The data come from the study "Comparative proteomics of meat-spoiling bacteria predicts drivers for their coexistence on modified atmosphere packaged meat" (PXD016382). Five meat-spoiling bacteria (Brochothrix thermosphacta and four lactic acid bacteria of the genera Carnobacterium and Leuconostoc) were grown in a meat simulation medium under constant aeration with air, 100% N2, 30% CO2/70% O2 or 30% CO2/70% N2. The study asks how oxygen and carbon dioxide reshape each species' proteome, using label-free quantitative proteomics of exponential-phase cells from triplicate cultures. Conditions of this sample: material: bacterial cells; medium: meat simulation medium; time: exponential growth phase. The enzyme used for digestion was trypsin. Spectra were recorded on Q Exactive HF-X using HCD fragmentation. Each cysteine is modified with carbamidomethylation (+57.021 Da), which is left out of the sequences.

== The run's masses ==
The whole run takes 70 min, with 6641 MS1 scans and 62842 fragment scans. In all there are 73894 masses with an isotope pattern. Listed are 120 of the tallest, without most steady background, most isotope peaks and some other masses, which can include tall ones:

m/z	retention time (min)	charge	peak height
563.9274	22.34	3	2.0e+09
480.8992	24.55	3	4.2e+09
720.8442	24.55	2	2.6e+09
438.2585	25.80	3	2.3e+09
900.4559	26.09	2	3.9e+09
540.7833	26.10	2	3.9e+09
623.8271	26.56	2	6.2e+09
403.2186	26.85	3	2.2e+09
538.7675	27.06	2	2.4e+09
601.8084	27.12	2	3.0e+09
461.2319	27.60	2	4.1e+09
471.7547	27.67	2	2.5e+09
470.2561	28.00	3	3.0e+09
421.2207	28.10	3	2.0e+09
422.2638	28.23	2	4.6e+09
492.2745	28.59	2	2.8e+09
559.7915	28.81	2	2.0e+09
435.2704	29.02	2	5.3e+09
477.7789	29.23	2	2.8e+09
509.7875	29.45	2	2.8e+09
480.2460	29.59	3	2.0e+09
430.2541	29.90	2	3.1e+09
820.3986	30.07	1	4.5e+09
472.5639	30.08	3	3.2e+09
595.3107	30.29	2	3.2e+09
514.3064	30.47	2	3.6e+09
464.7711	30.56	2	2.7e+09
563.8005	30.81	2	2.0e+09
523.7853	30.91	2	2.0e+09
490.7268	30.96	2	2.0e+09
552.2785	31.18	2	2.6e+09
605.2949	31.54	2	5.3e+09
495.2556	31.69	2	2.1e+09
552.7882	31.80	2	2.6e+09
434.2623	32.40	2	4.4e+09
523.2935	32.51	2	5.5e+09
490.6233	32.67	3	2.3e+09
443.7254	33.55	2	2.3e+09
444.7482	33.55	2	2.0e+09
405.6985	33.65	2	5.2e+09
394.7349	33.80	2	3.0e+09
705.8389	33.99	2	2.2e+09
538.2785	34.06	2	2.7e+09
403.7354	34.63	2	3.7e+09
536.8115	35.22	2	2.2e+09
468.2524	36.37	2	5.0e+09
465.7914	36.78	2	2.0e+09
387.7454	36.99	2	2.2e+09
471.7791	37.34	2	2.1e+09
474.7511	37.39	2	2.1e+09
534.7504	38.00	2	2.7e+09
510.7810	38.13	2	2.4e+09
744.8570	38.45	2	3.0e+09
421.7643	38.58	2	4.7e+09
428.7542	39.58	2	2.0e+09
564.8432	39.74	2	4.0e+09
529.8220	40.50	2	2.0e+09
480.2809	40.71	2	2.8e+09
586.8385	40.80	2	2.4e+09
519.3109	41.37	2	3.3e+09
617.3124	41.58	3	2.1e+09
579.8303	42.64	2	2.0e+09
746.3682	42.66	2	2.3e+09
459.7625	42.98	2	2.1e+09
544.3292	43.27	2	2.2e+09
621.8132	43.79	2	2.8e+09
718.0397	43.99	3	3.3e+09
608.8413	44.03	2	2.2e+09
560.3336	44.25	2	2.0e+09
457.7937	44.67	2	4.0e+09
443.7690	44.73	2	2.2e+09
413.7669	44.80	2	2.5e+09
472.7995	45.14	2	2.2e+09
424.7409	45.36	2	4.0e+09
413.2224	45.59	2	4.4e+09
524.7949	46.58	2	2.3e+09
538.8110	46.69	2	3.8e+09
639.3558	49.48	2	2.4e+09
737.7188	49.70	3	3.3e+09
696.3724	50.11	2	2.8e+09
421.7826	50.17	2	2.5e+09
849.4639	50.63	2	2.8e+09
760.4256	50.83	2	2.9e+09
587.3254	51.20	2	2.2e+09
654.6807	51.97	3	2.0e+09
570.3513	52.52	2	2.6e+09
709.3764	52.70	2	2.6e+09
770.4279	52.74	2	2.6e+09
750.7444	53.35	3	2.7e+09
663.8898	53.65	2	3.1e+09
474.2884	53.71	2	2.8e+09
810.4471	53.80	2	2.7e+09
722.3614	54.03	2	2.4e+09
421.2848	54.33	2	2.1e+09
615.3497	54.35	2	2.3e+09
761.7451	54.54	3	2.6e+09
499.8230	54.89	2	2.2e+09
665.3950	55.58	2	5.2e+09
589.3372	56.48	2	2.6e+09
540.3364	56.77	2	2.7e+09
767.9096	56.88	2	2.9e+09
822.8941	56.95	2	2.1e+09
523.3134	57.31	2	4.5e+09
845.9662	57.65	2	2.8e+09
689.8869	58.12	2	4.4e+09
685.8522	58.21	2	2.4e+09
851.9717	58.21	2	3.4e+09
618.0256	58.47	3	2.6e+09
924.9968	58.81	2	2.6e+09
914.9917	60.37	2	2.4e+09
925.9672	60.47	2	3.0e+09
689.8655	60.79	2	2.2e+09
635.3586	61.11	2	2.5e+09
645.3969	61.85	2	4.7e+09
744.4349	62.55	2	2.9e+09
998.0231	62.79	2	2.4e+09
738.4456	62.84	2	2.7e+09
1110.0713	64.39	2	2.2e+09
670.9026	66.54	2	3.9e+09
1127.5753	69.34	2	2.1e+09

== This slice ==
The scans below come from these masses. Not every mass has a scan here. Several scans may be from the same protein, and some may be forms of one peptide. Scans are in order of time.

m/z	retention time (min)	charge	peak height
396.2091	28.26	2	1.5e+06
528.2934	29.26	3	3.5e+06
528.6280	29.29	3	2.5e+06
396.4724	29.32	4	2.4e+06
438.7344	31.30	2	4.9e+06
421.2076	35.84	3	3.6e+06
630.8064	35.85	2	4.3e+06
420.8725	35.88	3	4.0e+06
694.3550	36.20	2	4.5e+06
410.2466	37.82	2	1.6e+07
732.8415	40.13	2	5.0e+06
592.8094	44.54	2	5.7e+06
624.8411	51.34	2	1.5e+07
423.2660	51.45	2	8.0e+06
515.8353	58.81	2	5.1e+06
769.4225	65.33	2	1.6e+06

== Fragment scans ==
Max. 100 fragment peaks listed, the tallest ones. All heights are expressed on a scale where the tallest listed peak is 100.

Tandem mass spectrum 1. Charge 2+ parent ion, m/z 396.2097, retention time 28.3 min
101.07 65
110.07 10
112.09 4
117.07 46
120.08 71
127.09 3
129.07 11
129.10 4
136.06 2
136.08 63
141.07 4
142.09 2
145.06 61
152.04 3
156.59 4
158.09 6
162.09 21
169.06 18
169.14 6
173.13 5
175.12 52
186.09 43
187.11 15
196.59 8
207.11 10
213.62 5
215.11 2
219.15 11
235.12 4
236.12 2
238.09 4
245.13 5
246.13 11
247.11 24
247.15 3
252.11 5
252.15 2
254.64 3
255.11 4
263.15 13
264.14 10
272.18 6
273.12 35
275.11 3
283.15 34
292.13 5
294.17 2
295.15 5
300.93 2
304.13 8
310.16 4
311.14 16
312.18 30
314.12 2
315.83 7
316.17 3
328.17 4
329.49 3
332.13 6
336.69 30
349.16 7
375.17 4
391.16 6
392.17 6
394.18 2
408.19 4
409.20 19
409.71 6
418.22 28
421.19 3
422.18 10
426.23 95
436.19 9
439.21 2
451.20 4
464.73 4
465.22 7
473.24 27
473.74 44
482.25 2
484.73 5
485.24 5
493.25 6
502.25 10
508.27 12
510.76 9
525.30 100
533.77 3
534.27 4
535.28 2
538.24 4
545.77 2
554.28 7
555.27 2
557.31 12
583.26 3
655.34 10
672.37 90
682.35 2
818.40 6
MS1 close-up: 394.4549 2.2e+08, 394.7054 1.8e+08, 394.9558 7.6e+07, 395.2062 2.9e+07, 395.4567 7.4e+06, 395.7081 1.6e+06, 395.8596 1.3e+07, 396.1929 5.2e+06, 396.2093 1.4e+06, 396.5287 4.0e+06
Fragment assignments: -
Proposed sequence: unassigned

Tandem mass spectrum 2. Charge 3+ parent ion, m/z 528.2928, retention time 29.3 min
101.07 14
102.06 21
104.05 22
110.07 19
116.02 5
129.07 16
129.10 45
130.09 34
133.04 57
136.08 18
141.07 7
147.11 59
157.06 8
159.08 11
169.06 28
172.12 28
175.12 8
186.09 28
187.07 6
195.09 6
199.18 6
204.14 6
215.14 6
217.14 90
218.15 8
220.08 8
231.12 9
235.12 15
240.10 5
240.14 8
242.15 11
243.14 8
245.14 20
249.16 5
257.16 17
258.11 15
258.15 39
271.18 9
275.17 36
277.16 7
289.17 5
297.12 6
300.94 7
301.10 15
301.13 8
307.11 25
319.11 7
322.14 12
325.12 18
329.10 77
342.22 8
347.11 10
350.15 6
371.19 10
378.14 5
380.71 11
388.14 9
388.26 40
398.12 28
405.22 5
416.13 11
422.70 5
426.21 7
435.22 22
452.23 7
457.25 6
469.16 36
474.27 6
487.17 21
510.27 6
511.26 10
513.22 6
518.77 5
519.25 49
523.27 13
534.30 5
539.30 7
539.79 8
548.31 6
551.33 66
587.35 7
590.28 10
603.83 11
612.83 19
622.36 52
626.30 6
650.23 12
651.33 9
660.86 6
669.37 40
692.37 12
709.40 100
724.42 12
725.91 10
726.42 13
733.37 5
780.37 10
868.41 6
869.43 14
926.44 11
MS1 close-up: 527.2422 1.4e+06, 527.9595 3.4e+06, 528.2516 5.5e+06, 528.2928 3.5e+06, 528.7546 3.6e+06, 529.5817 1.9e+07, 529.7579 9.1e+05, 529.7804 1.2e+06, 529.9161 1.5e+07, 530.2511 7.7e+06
Fragment assignments: {"y1 +K": 147.11, "y2 +A": 218.15, "y4 +QQ": 474.27, "y5 +I": 587.35, "y6 +H": 724.42, "y9^2 +QDK": 548.31, "y10^2 +E": 612.83, "y11^2 +I": 669.37, "y12^2 +I": 725.91, "b2 +MI": 245.14, "y1-H2O": 129.10, "y1-NH3": 130.09, "y4-NH3": 457.25, "y9-H2O^2": 539.30, "y9-NH3^2": 539.79, "y10-H2O^2": 603.83, "y11-NH3^2": 660.86, "a2": 217.14, "internal IEQ": 371.19, "imm Q": 101.07, "imm E": 102.06, "imm M": 104.05, "imm H": 110.07, "y12^2 M+1": 726.42}
Proposed sequence: MIIEQDKHIQQAK via the M+1 peak
ID confidence: very high

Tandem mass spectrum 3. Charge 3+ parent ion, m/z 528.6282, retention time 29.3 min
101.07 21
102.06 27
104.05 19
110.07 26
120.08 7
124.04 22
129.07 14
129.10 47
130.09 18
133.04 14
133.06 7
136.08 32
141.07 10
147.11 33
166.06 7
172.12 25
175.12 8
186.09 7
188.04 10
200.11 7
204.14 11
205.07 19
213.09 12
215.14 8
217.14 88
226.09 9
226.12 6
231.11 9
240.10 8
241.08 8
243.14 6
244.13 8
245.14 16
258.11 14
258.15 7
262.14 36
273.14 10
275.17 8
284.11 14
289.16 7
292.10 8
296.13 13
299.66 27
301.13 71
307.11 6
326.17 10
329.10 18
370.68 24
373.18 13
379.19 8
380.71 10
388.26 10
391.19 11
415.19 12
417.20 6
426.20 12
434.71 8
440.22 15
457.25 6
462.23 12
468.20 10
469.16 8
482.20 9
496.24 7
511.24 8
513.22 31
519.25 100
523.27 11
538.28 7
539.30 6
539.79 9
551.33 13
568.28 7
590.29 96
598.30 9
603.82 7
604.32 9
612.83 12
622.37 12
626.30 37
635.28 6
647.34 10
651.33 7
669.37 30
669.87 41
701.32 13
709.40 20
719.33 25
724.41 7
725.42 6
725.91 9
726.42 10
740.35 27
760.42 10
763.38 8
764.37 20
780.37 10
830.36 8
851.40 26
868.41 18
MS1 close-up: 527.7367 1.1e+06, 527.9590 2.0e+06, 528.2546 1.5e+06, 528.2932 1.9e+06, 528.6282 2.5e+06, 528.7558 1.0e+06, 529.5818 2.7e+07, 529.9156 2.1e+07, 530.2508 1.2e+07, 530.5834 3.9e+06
Fragment assignments: {"y1 +K": 147.11, "y6": 724.41, "y10^2": 612.83, "y11^2 +I": 669.37, "y12^2 +I": 725.91, "b2 +MI": 245.14, "y1-H2O": 129.10, "y1-NH3": 130.09, "y4-NH3": 457.25, "y9-H2O^2": 539.30, "y9-NH3^2": 539.79, "y10-H2O^2": 603.82, "y10-NH3^2": 604.32, "b5-NH3": 598.30, "a2": 217.14, "imm Q": 101.07, "imm E": 102.06, "imm M": 104.05, "imm H": 110.07, "y11^2 M+1": 669.87, "y12^2 M+1": 726.42}
Proposed sequence: MIIEQDKHIQQAK via the M+2 peak
ID confidence: moderate

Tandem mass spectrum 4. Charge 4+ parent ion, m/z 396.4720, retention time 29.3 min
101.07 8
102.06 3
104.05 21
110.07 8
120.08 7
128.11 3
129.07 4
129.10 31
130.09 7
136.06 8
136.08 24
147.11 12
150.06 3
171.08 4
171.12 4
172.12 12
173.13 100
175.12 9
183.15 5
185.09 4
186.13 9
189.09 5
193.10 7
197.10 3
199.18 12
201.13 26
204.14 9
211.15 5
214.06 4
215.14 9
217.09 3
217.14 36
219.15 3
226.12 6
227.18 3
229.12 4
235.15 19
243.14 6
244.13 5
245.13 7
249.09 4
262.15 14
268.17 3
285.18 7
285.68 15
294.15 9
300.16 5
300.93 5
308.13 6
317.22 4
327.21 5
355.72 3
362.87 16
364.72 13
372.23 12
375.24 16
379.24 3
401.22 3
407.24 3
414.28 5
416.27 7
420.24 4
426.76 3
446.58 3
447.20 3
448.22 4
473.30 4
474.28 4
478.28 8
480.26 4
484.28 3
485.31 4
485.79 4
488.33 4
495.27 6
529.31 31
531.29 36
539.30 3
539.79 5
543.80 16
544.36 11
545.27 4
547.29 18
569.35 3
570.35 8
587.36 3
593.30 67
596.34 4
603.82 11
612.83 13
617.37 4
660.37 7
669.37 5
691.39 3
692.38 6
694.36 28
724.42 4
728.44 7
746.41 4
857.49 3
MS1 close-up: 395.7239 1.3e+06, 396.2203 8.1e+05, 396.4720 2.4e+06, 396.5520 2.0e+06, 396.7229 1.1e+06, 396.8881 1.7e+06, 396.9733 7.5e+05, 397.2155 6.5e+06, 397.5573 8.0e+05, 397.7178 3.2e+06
Fragment assignments: {"y1 +K": 147.11, "y4 +QQA": 474.28, "y5 +I": 587.36, "y6 +H": 724.42, "y7^2 +K": 426.76, "y8^2 +D": 484.28, "y10^2 +EQ": 612.83, "y11^2 +I": 669.37, "y11^3": 446.58, "b2 +MI": 245.13, "y1-H2O": 129.10, "y1-NH3": 130.09, "y2-NH3": 201.13, "y9-H2O^2": 539.30, "y9-NH3^2": 539.79, "y10-H2O^2": 603.82, "y11-H2O^2": 660.37, "a2": 217.14, "imm Q": 101.07, "imm E": 102.06, "imm M": 104.05, "imm H": 110.07}
Proposed sequence: MIIEQDKHIQQAK via the M+1 peak
ID confidence: high

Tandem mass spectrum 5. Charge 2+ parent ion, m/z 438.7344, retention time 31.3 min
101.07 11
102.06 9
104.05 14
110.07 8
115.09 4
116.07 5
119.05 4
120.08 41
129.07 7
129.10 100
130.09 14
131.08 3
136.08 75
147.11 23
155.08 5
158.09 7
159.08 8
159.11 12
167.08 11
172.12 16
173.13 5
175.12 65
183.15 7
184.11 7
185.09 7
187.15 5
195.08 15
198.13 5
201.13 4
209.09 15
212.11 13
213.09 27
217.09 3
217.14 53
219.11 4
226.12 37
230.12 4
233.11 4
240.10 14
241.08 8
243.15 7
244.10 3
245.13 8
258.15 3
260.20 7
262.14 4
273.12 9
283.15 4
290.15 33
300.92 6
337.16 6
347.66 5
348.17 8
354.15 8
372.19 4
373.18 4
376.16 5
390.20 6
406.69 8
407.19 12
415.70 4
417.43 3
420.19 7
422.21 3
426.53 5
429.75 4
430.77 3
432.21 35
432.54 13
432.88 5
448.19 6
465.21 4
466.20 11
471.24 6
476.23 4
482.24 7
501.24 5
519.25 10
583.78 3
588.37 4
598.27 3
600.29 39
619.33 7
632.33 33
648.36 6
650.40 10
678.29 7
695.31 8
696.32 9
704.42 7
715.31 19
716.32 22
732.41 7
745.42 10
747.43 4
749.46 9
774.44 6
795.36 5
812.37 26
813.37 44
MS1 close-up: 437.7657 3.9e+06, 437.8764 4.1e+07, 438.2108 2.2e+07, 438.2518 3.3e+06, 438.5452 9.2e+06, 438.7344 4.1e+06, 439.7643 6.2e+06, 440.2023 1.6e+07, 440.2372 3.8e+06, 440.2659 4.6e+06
Fragment assignments: {"y1 +K": 147.11, "y2 +D": 262.14, "y3 +Q": 390.20, "y4 +E": 519.25, "y5 +I": 632.33, "y6 +I": 745.42, "b2 +MI": 245.13, "y1-H2O": 129.10, "y1-NH3": 130.09, "y3-H2O": 372.19, "y3-NH3": 373.18, "y4-H2O": 501.24, "a2": 217.14, "imm Q": 101.07, "imm E": 102.06, "imm M": 104.05}
Proposed sequence: MIIEQDK
ID confidence: very high

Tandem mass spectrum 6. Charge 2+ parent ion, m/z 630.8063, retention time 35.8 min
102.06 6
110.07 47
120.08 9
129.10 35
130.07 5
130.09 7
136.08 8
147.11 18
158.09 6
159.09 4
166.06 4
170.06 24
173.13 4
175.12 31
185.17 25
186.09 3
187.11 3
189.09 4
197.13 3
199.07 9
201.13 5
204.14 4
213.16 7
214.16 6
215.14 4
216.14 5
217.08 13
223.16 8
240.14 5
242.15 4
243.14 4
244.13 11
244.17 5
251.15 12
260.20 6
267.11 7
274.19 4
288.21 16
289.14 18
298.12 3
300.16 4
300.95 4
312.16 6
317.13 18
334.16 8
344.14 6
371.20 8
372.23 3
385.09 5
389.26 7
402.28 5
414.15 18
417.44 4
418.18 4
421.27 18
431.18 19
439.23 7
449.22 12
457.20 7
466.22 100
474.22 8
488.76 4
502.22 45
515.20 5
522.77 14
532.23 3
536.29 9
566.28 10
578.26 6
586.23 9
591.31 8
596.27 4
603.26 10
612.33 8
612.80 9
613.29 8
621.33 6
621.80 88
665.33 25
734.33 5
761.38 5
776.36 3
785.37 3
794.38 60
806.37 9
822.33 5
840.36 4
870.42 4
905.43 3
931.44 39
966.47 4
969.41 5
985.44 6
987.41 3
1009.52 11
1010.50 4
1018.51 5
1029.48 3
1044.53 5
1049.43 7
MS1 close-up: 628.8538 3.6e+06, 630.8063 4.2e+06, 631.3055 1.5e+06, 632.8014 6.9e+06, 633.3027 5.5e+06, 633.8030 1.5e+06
Fragment assignments: {"y1 +R": 175.12, "y2 +V": 274.19, "y4 +DF": 536.29, "y5 +E": 665.33, "y6 +E": 794.38, "y7 +H": 931.44, "y7^2": 466.22, "y8 +I": 1044.53, "y8^2": 522.77, "y9^2 +S": 566.28, "b2 +ES": 217.08, "b5 +IHE": 596.27, "b8 +EDF": 987.41, "y1-NH3": 158.09, "y6-H2O": 776.36, "b2-H2O": 199.07, "b3-H2O": 312.16, "b4-H2O": 449.22, "b5-H2O": 578.26, "b7-H2O": 822.33, "b8-H2O": 969.41, "a1": 102.06, "a2": 189.09, "p-H2O^2": 621.80, "internal SI-CO": 173.13, "internal SI": 201.13, "internal IH-CO": 223.16, "internal IH": 251.15, "internal HE": 267.11, "imm H": 110.07, "imm F": 120.08}
Proposed sequence: ESIHEEDFVR
ID confidence: very high

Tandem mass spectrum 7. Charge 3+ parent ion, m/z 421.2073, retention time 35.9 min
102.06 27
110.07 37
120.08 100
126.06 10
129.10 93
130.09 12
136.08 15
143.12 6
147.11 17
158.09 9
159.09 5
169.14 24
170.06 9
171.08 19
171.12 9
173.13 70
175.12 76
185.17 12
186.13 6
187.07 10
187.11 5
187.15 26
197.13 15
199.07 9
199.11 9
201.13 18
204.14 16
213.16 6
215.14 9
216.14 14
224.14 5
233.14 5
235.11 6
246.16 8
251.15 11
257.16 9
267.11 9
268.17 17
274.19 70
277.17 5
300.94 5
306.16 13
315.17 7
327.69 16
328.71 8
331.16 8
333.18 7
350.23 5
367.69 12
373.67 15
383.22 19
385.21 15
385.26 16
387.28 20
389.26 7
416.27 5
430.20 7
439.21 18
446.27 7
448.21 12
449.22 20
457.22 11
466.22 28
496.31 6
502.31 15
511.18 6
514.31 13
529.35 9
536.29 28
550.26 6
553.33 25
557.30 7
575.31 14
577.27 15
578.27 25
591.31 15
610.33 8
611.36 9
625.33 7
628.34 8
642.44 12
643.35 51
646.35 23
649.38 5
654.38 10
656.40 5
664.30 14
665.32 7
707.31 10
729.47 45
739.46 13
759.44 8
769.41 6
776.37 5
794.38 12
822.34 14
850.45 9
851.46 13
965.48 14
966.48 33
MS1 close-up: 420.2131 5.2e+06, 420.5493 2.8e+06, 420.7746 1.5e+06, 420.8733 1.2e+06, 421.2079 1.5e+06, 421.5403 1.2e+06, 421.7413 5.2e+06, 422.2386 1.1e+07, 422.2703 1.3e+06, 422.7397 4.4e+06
Fragment assignments: {"y1 +R": 175.12, "y2 +V": 274.19, "y4 +DF": 536.29, "y6 +EE": 794.38, "y7^2 +H": 466.22, "y1-NH3": 158.09, "y2-NH3": 257.16, "y6-H2O": 776.37, "y7-H2O^2": 457.22, "b2-H2O": 199.07, "b4-H2O": 449.22, "b5-H2O": 578.27, "b6-H2O": 707.31, "b7-H2O": 822.34, "a1": 102.06, "internal HEED": 511.18, "imm H": 110.07, "imm F": 120.08}
Proposed sequence: ESIHEEDFVR via the M+1 peak
ID confidence: very high

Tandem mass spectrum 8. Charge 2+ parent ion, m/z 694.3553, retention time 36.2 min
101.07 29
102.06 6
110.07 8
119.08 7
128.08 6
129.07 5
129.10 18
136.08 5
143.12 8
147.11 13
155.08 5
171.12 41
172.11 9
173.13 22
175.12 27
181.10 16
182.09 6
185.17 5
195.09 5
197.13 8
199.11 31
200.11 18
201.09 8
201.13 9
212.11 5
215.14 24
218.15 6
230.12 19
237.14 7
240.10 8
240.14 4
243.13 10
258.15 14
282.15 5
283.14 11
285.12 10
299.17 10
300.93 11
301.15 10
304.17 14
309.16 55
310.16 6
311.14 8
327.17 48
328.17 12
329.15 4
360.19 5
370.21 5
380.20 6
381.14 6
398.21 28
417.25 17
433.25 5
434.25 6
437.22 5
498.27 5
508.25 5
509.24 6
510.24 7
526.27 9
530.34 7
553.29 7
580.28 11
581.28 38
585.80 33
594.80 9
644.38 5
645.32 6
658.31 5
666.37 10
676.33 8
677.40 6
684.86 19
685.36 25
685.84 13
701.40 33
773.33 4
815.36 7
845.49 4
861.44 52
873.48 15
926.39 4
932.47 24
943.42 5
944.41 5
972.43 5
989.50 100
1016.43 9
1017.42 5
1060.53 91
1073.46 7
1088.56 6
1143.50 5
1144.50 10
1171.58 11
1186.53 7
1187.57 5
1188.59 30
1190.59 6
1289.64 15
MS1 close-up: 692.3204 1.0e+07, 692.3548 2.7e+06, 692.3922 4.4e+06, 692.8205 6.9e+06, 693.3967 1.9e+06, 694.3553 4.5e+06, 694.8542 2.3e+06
Fragment assignments: -
Proposed sequence: unknown

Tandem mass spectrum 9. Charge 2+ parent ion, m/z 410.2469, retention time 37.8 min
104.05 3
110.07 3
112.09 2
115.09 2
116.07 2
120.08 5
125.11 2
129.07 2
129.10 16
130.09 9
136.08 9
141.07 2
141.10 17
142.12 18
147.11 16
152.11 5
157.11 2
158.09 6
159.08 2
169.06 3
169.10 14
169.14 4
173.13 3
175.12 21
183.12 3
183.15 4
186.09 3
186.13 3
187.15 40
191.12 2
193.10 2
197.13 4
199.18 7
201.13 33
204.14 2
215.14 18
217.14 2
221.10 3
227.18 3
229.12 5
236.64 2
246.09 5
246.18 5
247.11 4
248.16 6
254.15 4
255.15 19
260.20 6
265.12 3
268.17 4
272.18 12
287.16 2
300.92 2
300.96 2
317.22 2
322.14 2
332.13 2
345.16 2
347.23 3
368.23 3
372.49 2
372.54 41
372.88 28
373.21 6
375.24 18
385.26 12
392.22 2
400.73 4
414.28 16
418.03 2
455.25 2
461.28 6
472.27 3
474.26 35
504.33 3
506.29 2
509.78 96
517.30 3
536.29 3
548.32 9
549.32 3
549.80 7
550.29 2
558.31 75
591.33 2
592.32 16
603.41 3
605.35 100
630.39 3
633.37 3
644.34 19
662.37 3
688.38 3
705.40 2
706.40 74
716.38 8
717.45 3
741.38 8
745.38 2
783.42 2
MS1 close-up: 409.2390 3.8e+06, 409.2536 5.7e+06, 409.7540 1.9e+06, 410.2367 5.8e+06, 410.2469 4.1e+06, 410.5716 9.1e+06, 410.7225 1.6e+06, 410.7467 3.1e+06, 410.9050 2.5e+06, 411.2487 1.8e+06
Fragment assignments: {"y1 +R": 175.12, "y2 +P": 272.18, "y3 +L": 385.26, "y4 +Y": 548.32, "y5 +G": 605.35, "y6 +T": 706.40, "b2 +IT": 215.14, "y1-H2O": 157.11, "y1-NH3": 158.09, "y2-NH3": 255.15, "y3-NH3": 368.23, "y6-H2O": 688.38, "b2-H2O": 197.13, "b3-H2O": 254.15, "a2": 187.15, "internal TGY": 322.14, "imm R-NH3": 112.09, "imm Y": 136.08}
Proposed sequence: ITGYLPR
ID confidence: very high

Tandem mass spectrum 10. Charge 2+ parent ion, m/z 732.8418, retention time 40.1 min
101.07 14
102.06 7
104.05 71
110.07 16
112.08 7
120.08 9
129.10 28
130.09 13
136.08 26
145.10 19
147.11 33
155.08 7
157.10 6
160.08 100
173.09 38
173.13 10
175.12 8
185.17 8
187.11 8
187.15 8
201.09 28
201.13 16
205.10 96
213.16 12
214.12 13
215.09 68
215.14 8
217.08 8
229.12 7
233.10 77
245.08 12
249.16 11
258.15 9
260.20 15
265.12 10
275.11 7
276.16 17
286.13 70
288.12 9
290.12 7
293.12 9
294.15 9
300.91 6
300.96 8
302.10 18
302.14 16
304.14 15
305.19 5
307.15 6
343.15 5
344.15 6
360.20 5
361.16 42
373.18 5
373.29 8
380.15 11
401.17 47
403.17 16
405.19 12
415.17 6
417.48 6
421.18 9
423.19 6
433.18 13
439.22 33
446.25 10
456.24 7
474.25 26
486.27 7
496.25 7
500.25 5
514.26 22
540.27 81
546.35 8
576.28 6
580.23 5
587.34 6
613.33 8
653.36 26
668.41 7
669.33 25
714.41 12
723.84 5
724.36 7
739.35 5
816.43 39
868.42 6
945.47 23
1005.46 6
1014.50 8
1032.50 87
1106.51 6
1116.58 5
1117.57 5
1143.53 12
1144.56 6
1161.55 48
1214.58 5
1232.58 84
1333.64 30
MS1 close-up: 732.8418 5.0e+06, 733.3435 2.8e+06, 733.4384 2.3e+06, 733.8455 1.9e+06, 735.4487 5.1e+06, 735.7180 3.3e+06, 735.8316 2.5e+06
Fragment assignments: {"y1 +K": 147.11, "y2 +E": 276.16, "y3 +Y": 439.22, "y4 +T": 540.27, "y5 +I": 653.36, "y6 +Y": 816.43, "y7 +E": 945.47, "y8 +S": 1032.50, "y9 +E": 1161.55, "y10 +A": 1232.58, "y11 +T": 1333.64, "b2 +MT": 233.10, "b3 +A": 304.14, "b4 +E": 433.18, "y1-H2O": 129.10, "y1-NH3": 130.09, "y2-H2O": 258.15, "y8-H2O": 1014.50, "y9-H2O": 1143.53, "y10-H2O": 1214.58, "b2-H2O": 215.09, "b3-H2O": 286.13, "b4-H2O": 415.17, "a2": 205.10, "a4": 405.19, "p-H2O^2": 723.84, "internal TA-CO": 145.10, "internal TA-H2O": 155.08, "internal TA": 173.09, "internal IT-CO": 187.15, "internal AE": 201.09, "internal IT": 215.14, "internal ES": 217.08, "internal TY": 265.12, "internal EY-H2O": 275.11, "internal AES": 288.12, "internal EY": 293.12, "internal TAE": 302.14, "internal SEY": 380.15, "imm E": 102.06, "imm M": 104.05, "imm Y": 136.08}
Proposed sequence: MTAESEYITYEK
ID confidence: very high

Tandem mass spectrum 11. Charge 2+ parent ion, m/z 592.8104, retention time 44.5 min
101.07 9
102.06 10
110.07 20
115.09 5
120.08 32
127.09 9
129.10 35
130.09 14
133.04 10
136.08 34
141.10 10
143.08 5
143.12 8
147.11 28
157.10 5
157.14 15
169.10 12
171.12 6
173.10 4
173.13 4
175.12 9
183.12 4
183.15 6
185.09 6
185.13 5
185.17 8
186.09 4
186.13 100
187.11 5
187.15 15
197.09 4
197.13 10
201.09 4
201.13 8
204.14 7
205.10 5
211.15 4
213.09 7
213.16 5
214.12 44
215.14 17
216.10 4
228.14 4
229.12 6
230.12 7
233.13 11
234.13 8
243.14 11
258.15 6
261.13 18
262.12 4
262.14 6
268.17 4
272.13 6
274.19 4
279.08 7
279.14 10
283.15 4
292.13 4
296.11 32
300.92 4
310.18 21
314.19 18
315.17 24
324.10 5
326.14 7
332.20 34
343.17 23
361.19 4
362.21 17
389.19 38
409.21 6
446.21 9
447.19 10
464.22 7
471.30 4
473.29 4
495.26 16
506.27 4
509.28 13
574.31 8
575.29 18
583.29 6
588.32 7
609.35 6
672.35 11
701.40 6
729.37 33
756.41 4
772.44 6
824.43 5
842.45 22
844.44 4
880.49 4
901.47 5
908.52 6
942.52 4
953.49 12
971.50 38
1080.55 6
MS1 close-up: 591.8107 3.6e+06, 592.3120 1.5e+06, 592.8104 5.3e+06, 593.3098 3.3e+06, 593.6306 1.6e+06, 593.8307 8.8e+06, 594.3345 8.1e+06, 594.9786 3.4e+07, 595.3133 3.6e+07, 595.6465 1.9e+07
Fragment assignments: {"y1 +K": 147.11, "y3 +SQ": 362.21, "y4 +F": 509.28, "y5 +Y": 672.35, "y6 +G": 729.37, "y7 +I": 842.45, "y8 +E": 971.50, "b2 +NV": 214.12, "b3 +E": 343.17, "y1-H2O": 129.10, "y1-NH3": 130.09, "y2-NH3": 258.15, "y7-H2O": 824.43, "y8-H2O": 953.49, "b2-NH3": 197.09, "b3-NH3": 326.14, "b5-H2O": 495.26, "a2": 186.13, "a3": 315.17, "internal IG-CO": 143.12, "internal IG": 171.12, "internal VE-CO": 201.13, "internal EI-CO": 215.14, "internal SQ": 216.10, "internal VE": 229.12, "internal EI": 243.14, "imm Q": 101.07, "imm E": 102.06, "imm F": 120.08, "imm Y": 136.08}
Proposed sequence: NVEIGYFSQK
ID confidence: very high

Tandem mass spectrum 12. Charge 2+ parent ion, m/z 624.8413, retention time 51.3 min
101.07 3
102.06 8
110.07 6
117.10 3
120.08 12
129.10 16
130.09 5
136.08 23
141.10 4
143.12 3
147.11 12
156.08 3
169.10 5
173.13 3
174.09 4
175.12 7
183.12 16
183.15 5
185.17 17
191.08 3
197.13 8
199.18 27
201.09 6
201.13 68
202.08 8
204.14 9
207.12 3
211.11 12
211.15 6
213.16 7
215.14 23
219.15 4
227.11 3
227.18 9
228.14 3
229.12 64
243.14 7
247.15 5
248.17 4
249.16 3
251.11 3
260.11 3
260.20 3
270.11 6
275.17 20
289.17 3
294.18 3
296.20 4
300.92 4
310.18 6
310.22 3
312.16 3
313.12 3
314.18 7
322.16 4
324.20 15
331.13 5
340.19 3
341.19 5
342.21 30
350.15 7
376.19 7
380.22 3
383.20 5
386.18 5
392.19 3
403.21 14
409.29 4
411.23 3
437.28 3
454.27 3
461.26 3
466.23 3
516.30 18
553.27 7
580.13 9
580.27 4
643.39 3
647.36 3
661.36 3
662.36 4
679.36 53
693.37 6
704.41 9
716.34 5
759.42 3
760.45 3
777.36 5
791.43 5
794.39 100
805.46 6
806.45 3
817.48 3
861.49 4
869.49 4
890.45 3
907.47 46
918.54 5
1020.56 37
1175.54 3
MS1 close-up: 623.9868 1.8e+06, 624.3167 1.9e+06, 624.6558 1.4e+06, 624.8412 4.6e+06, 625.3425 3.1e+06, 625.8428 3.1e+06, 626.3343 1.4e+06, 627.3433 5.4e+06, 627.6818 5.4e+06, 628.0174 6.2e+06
Fragment assignments: {"y1 +R": 175.12, "y2 +N": 289.17, "y3 +N": 403.21, "y4 +L": 516.30, "y5 +Y": 679.36, "y6 +D": 794.39, "y7 +I": 907.47, "y8 +L": 1020.56, "b2 +EV": 229.12, "b3 +L": 342.21, "y3-NH3": 386.18, "y6-NH3": 777.36, "y7-NH3": 890.45, "b2-H2O": 211.11, "b3-H2O": 324.20, "b4-H2O": 437.28, "a1": 102.06, "a2": 201.13, "internal VL-CO": 185.17, "internal LI-CO": 199.18, "internal VL": 213.16, "internal LI": 227.18, "internal LN": 228.14, "internal IDY": 392.19, "imm Y": 136.08}
Proposed sequence: EVLIDYLNNR
ID confidence: very high

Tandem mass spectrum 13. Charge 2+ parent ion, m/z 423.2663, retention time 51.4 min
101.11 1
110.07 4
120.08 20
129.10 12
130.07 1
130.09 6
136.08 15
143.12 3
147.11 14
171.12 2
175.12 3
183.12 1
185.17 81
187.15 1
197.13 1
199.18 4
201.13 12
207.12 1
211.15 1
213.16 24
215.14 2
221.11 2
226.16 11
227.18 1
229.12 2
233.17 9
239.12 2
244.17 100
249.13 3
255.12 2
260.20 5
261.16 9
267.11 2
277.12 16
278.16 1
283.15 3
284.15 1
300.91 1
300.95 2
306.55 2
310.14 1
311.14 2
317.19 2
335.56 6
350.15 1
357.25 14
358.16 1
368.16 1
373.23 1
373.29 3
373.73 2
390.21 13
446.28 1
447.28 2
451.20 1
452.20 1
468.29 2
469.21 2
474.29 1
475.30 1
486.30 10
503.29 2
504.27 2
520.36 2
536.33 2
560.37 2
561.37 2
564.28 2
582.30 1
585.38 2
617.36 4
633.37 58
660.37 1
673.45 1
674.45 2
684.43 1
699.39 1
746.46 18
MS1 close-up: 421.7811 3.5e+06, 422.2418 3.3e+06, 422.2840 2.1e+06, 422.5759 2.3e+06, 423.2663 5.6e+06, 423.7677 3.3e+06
Fragment assignments: {"y1 +K": 147.11, "y2 +P": 244.17, "y3 +I": 357.25, "y4 +E": 486.30, "y5 +F": 633.37, "y5^2": 317.19, "y6 +L": 746.46, "y6^2": 373.73, "b2 +VL": 213.16, "y1-H2O": 129.10, "y1-NH3": 130.09, "y2-H2O": 226.16, "y4-H2O": 468.29, "a2": 185.17, "internal IP": 211.15, "internal LF-CO": 233.17, "internal FE-CO": 249.13, "internal LF": 261.16, "internal FE": 277.12, "internal LFE": 390.21, "internal LFEI": 503.29, "imm K": 101.11, "imm F": 120.08}
Proposed sequence: VLFEIPK
ID confidence: very high

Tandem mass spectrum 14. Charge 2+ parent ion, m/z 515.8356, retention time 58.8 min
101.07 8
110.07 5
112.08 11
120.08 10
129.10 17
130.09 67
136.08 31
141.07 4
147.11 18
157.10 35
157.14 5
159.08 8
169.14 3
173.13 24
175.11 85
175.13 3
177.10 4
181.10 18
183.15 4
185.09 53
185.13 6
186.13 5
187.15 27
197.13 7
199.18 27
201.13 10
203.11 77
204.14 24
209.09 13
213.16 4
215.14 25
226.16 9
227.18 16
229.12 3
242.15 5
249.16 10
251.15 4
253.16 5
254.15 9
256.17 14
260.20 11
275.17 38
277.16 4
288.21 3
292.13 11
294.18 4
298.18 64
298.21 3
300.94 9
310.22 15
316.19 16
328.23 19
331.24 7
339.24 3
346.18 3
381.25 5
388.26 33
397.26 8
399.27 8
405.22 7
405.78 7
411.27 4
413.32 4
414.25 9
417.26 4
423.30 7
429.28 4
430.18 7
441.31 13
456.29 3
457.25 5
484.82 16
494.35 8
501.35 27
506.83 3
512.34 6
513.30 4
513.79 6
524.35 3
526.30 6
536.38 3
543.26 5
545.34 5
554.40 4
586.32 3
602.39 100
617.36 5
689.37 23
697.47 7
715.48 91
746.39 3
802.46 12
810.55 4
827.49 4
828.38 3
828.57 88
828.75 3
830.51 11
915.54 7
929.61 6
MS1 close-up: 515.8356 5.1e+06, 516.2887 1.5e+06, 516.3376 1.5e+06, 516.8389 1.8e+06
Fragment assignments: {"y1 +K": 147.11, "y2 +G": 204.14, "y3 +A": 275.17, "y4 +L": 388.26, "y5 +I": 501.35, "y6 +T": 602.39, "y7 +L": 715.48, "y8 +L": 828.57, "y9 +T": 929.61, "b2 +TT": 203.11, "b3 +L": 316.19, "b4 +L": 429.28, "y1-H2O": 129.10, "y1-NH3": 130.09, "y2-H2O": 186.13, "y7-H2O": 697.47, "y8-H2O": 810.55, "y8-H2O^2": 405.78, "b2-H2O": 185.09, "b3-H2O": 298.18, "b4-H2O": 411.27, "a2": 175.11, "p-H2O^2": 506.83, "internal LA-CO": 157.14, "internal LA": 185.13, "internal TL-CO": 187.15, "internal TL-H2O": 197.13, "internal LL-CO": 199.18, "internal TL": 215.14, "internal LL": 227.18, "internal LAG": 242.15, "internal ILA": 298.21, "internal TLL-H2O": 310.22, "internal TLL": 328.23, "internal LLTI": 441.31}
Proposed sequence: TTLLTILAGK
ID confidence: very high
Probably mixed in: EPLYQLIYEHLK, 3+, precursor 515.96. Ions: y2 260.20, y3 397.26, y4 526.30, y5 689.37, y6 802.46, y7 915.54

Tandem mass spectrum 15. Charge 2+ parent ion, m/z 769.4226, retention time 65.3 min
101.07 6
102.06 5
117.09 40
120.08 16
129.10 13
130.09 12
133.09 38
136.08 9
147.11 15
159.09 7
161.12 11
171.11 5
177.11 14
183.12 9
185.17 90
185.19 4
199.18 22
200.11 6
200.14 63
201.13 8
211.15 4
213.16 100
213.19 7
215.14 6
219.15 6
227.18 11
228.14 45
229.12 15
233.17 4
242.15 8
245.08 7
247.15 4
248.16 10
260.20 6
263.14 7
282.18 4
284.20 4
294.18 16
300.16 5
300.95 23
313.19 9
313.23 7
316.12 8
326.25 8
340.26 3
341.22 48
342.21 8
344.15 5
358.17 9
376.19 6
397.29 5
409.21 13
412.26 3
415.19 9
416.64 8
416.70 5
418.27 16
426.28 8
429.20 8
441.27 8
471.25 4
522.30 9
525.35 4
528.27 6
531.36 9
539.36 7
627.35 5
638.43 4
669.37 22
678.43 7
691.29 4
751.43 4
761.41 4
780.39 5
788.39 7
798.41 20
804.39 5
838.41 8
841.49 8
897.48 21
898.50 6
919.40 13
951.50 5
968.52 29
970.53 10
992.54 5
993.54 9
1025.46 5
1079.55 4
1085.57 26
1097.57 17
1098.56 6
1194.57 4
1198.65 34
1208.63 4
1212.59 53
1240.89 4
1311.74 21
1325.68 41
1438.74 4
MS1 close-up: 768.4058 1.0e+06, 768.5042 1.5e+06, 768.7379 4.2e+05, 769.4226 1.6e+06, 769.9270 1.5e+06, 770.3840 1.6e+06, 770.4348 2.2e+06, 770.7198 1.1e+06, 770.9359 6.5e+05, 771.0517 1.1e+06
Fragment assignments: {"y1 +K": 147.11, "y2 +F": 294.18, "y3 +D": 409.21, "y4 +L": 522.30, "y5 +F": 669.37, "y6 +E": 798.41, "y7 +V": 897.48, "y8 +A": 968.52, "y9 +E": 1097.57, "y10 +D": 1212.59, "y11 +I": 1325.68, "b2 +VL": 213.16, "b3 +I": 326.25, "b4 +D": 441.27, "y1-H2O": 129.10, "y1-NH3": 130.09, "y8-NH3": 951.50, "y9-H2O": 1079.55, "y10-H2O": 1194.57, "a2": 185.17, "internal EAV": 300.16, "internal DEA": 316.12, "internal LID": 342.21, "internal IDE": 358.17, "internal VEF": 376.19, "internal DEAV": 415.19, "internal IDEA": 429.20, "internal LIDE": 471.25, "imm E": 102.06, "imm F": 120.08}
Proposed sequence: VLIDEAVEFLDFK
ID confidence: very high

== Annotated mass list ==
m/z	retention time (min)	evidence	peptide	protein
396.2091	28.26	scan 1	no label	-
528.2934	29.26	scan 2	MIIEQDKHIQQAK via the M+1 peak	ABC-F family ATP-binding cassette domain-containing protein (A0AAW9JRB0)
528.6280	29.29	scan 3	MIIEQDKHIQQAK via the M+2 peak (uncertain)	ABC-F family ATP-binding cassette domain-containing protein (A0AAW9JRB0), if the peptide is right
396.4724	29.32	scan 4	MIIEQDKHIQQAK via the M+1 peak	ABC-F family ATP-binding cassette domain-containing protein (A0AAW9JRB0)
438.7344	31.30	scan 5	MIIEQDK	ABC-F family ATP-binding cassette domain-containing protein (A0AAW9JRB0)
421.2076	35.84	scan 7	ESIHEEDFVR via the M+1 peak	ABC-F family ATP-binding cassette domain-containing protein (A0AAW9JRB0)
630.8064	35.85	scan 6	ESIHEEDFVR	ABC-F family ATP-binding cassette domain-containing protein (A0AAW9JRB0)
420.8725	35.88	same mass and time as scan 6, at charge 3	ESIHEEDFVR	ABC-F family ATP-binding cassette domain-containing protein (A0AAW9JRB0)
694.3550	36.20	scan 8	no label	-
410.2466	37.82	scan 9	ITGYLPR	Thioredoxin (A0AAW9JSD0)
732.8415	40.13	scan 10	MTAESEYITYEK	ABC-F family ATP-binding cassette domain-containing protein (A0AAW9JRB0)
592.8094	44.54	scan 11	NVEIGYFSQK	ABC-F family ATP-binding cassette domain-containing protein (A0AAW9JRB0)
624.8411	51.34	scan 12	EVLIDYLNNR	Thioredoxin (A0AAW9JSD0)
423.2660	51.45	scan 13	VLFEIPK	ABC-F family ATP-binding cassette domain-containing protein (A0AAW9JRB0)
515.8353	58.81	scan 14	TTLLTILAGK	ABC-F family ATP-binding cassette domain-containing protein (A0AAW9JRB0)
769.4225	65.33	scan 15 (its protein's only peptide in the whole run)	VLIDEAVEFLDFK	LacI family DNA-binding transcriptional regulator (A0AAW9K334) (rests on one peptide)

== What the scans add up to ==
- Scans 2, 4, 5, 6, 7, 10, 11, 13 and 14: 7 peptides of ABC-F family ATP-binding cassette domain-containing protein (RAK27_10095, A0AAW9JRB0). These scans cover residues 16-22, 42-51, 173-184, 315-337 and 354-363 of its 523 residues. Scan 3 may belong here too.
- Scans 9 and 12: 2 peptides of Thioredoxin (RAK27_07600, A0AAW9JSD0). These scans cover residues 87-103 of its 109 residues.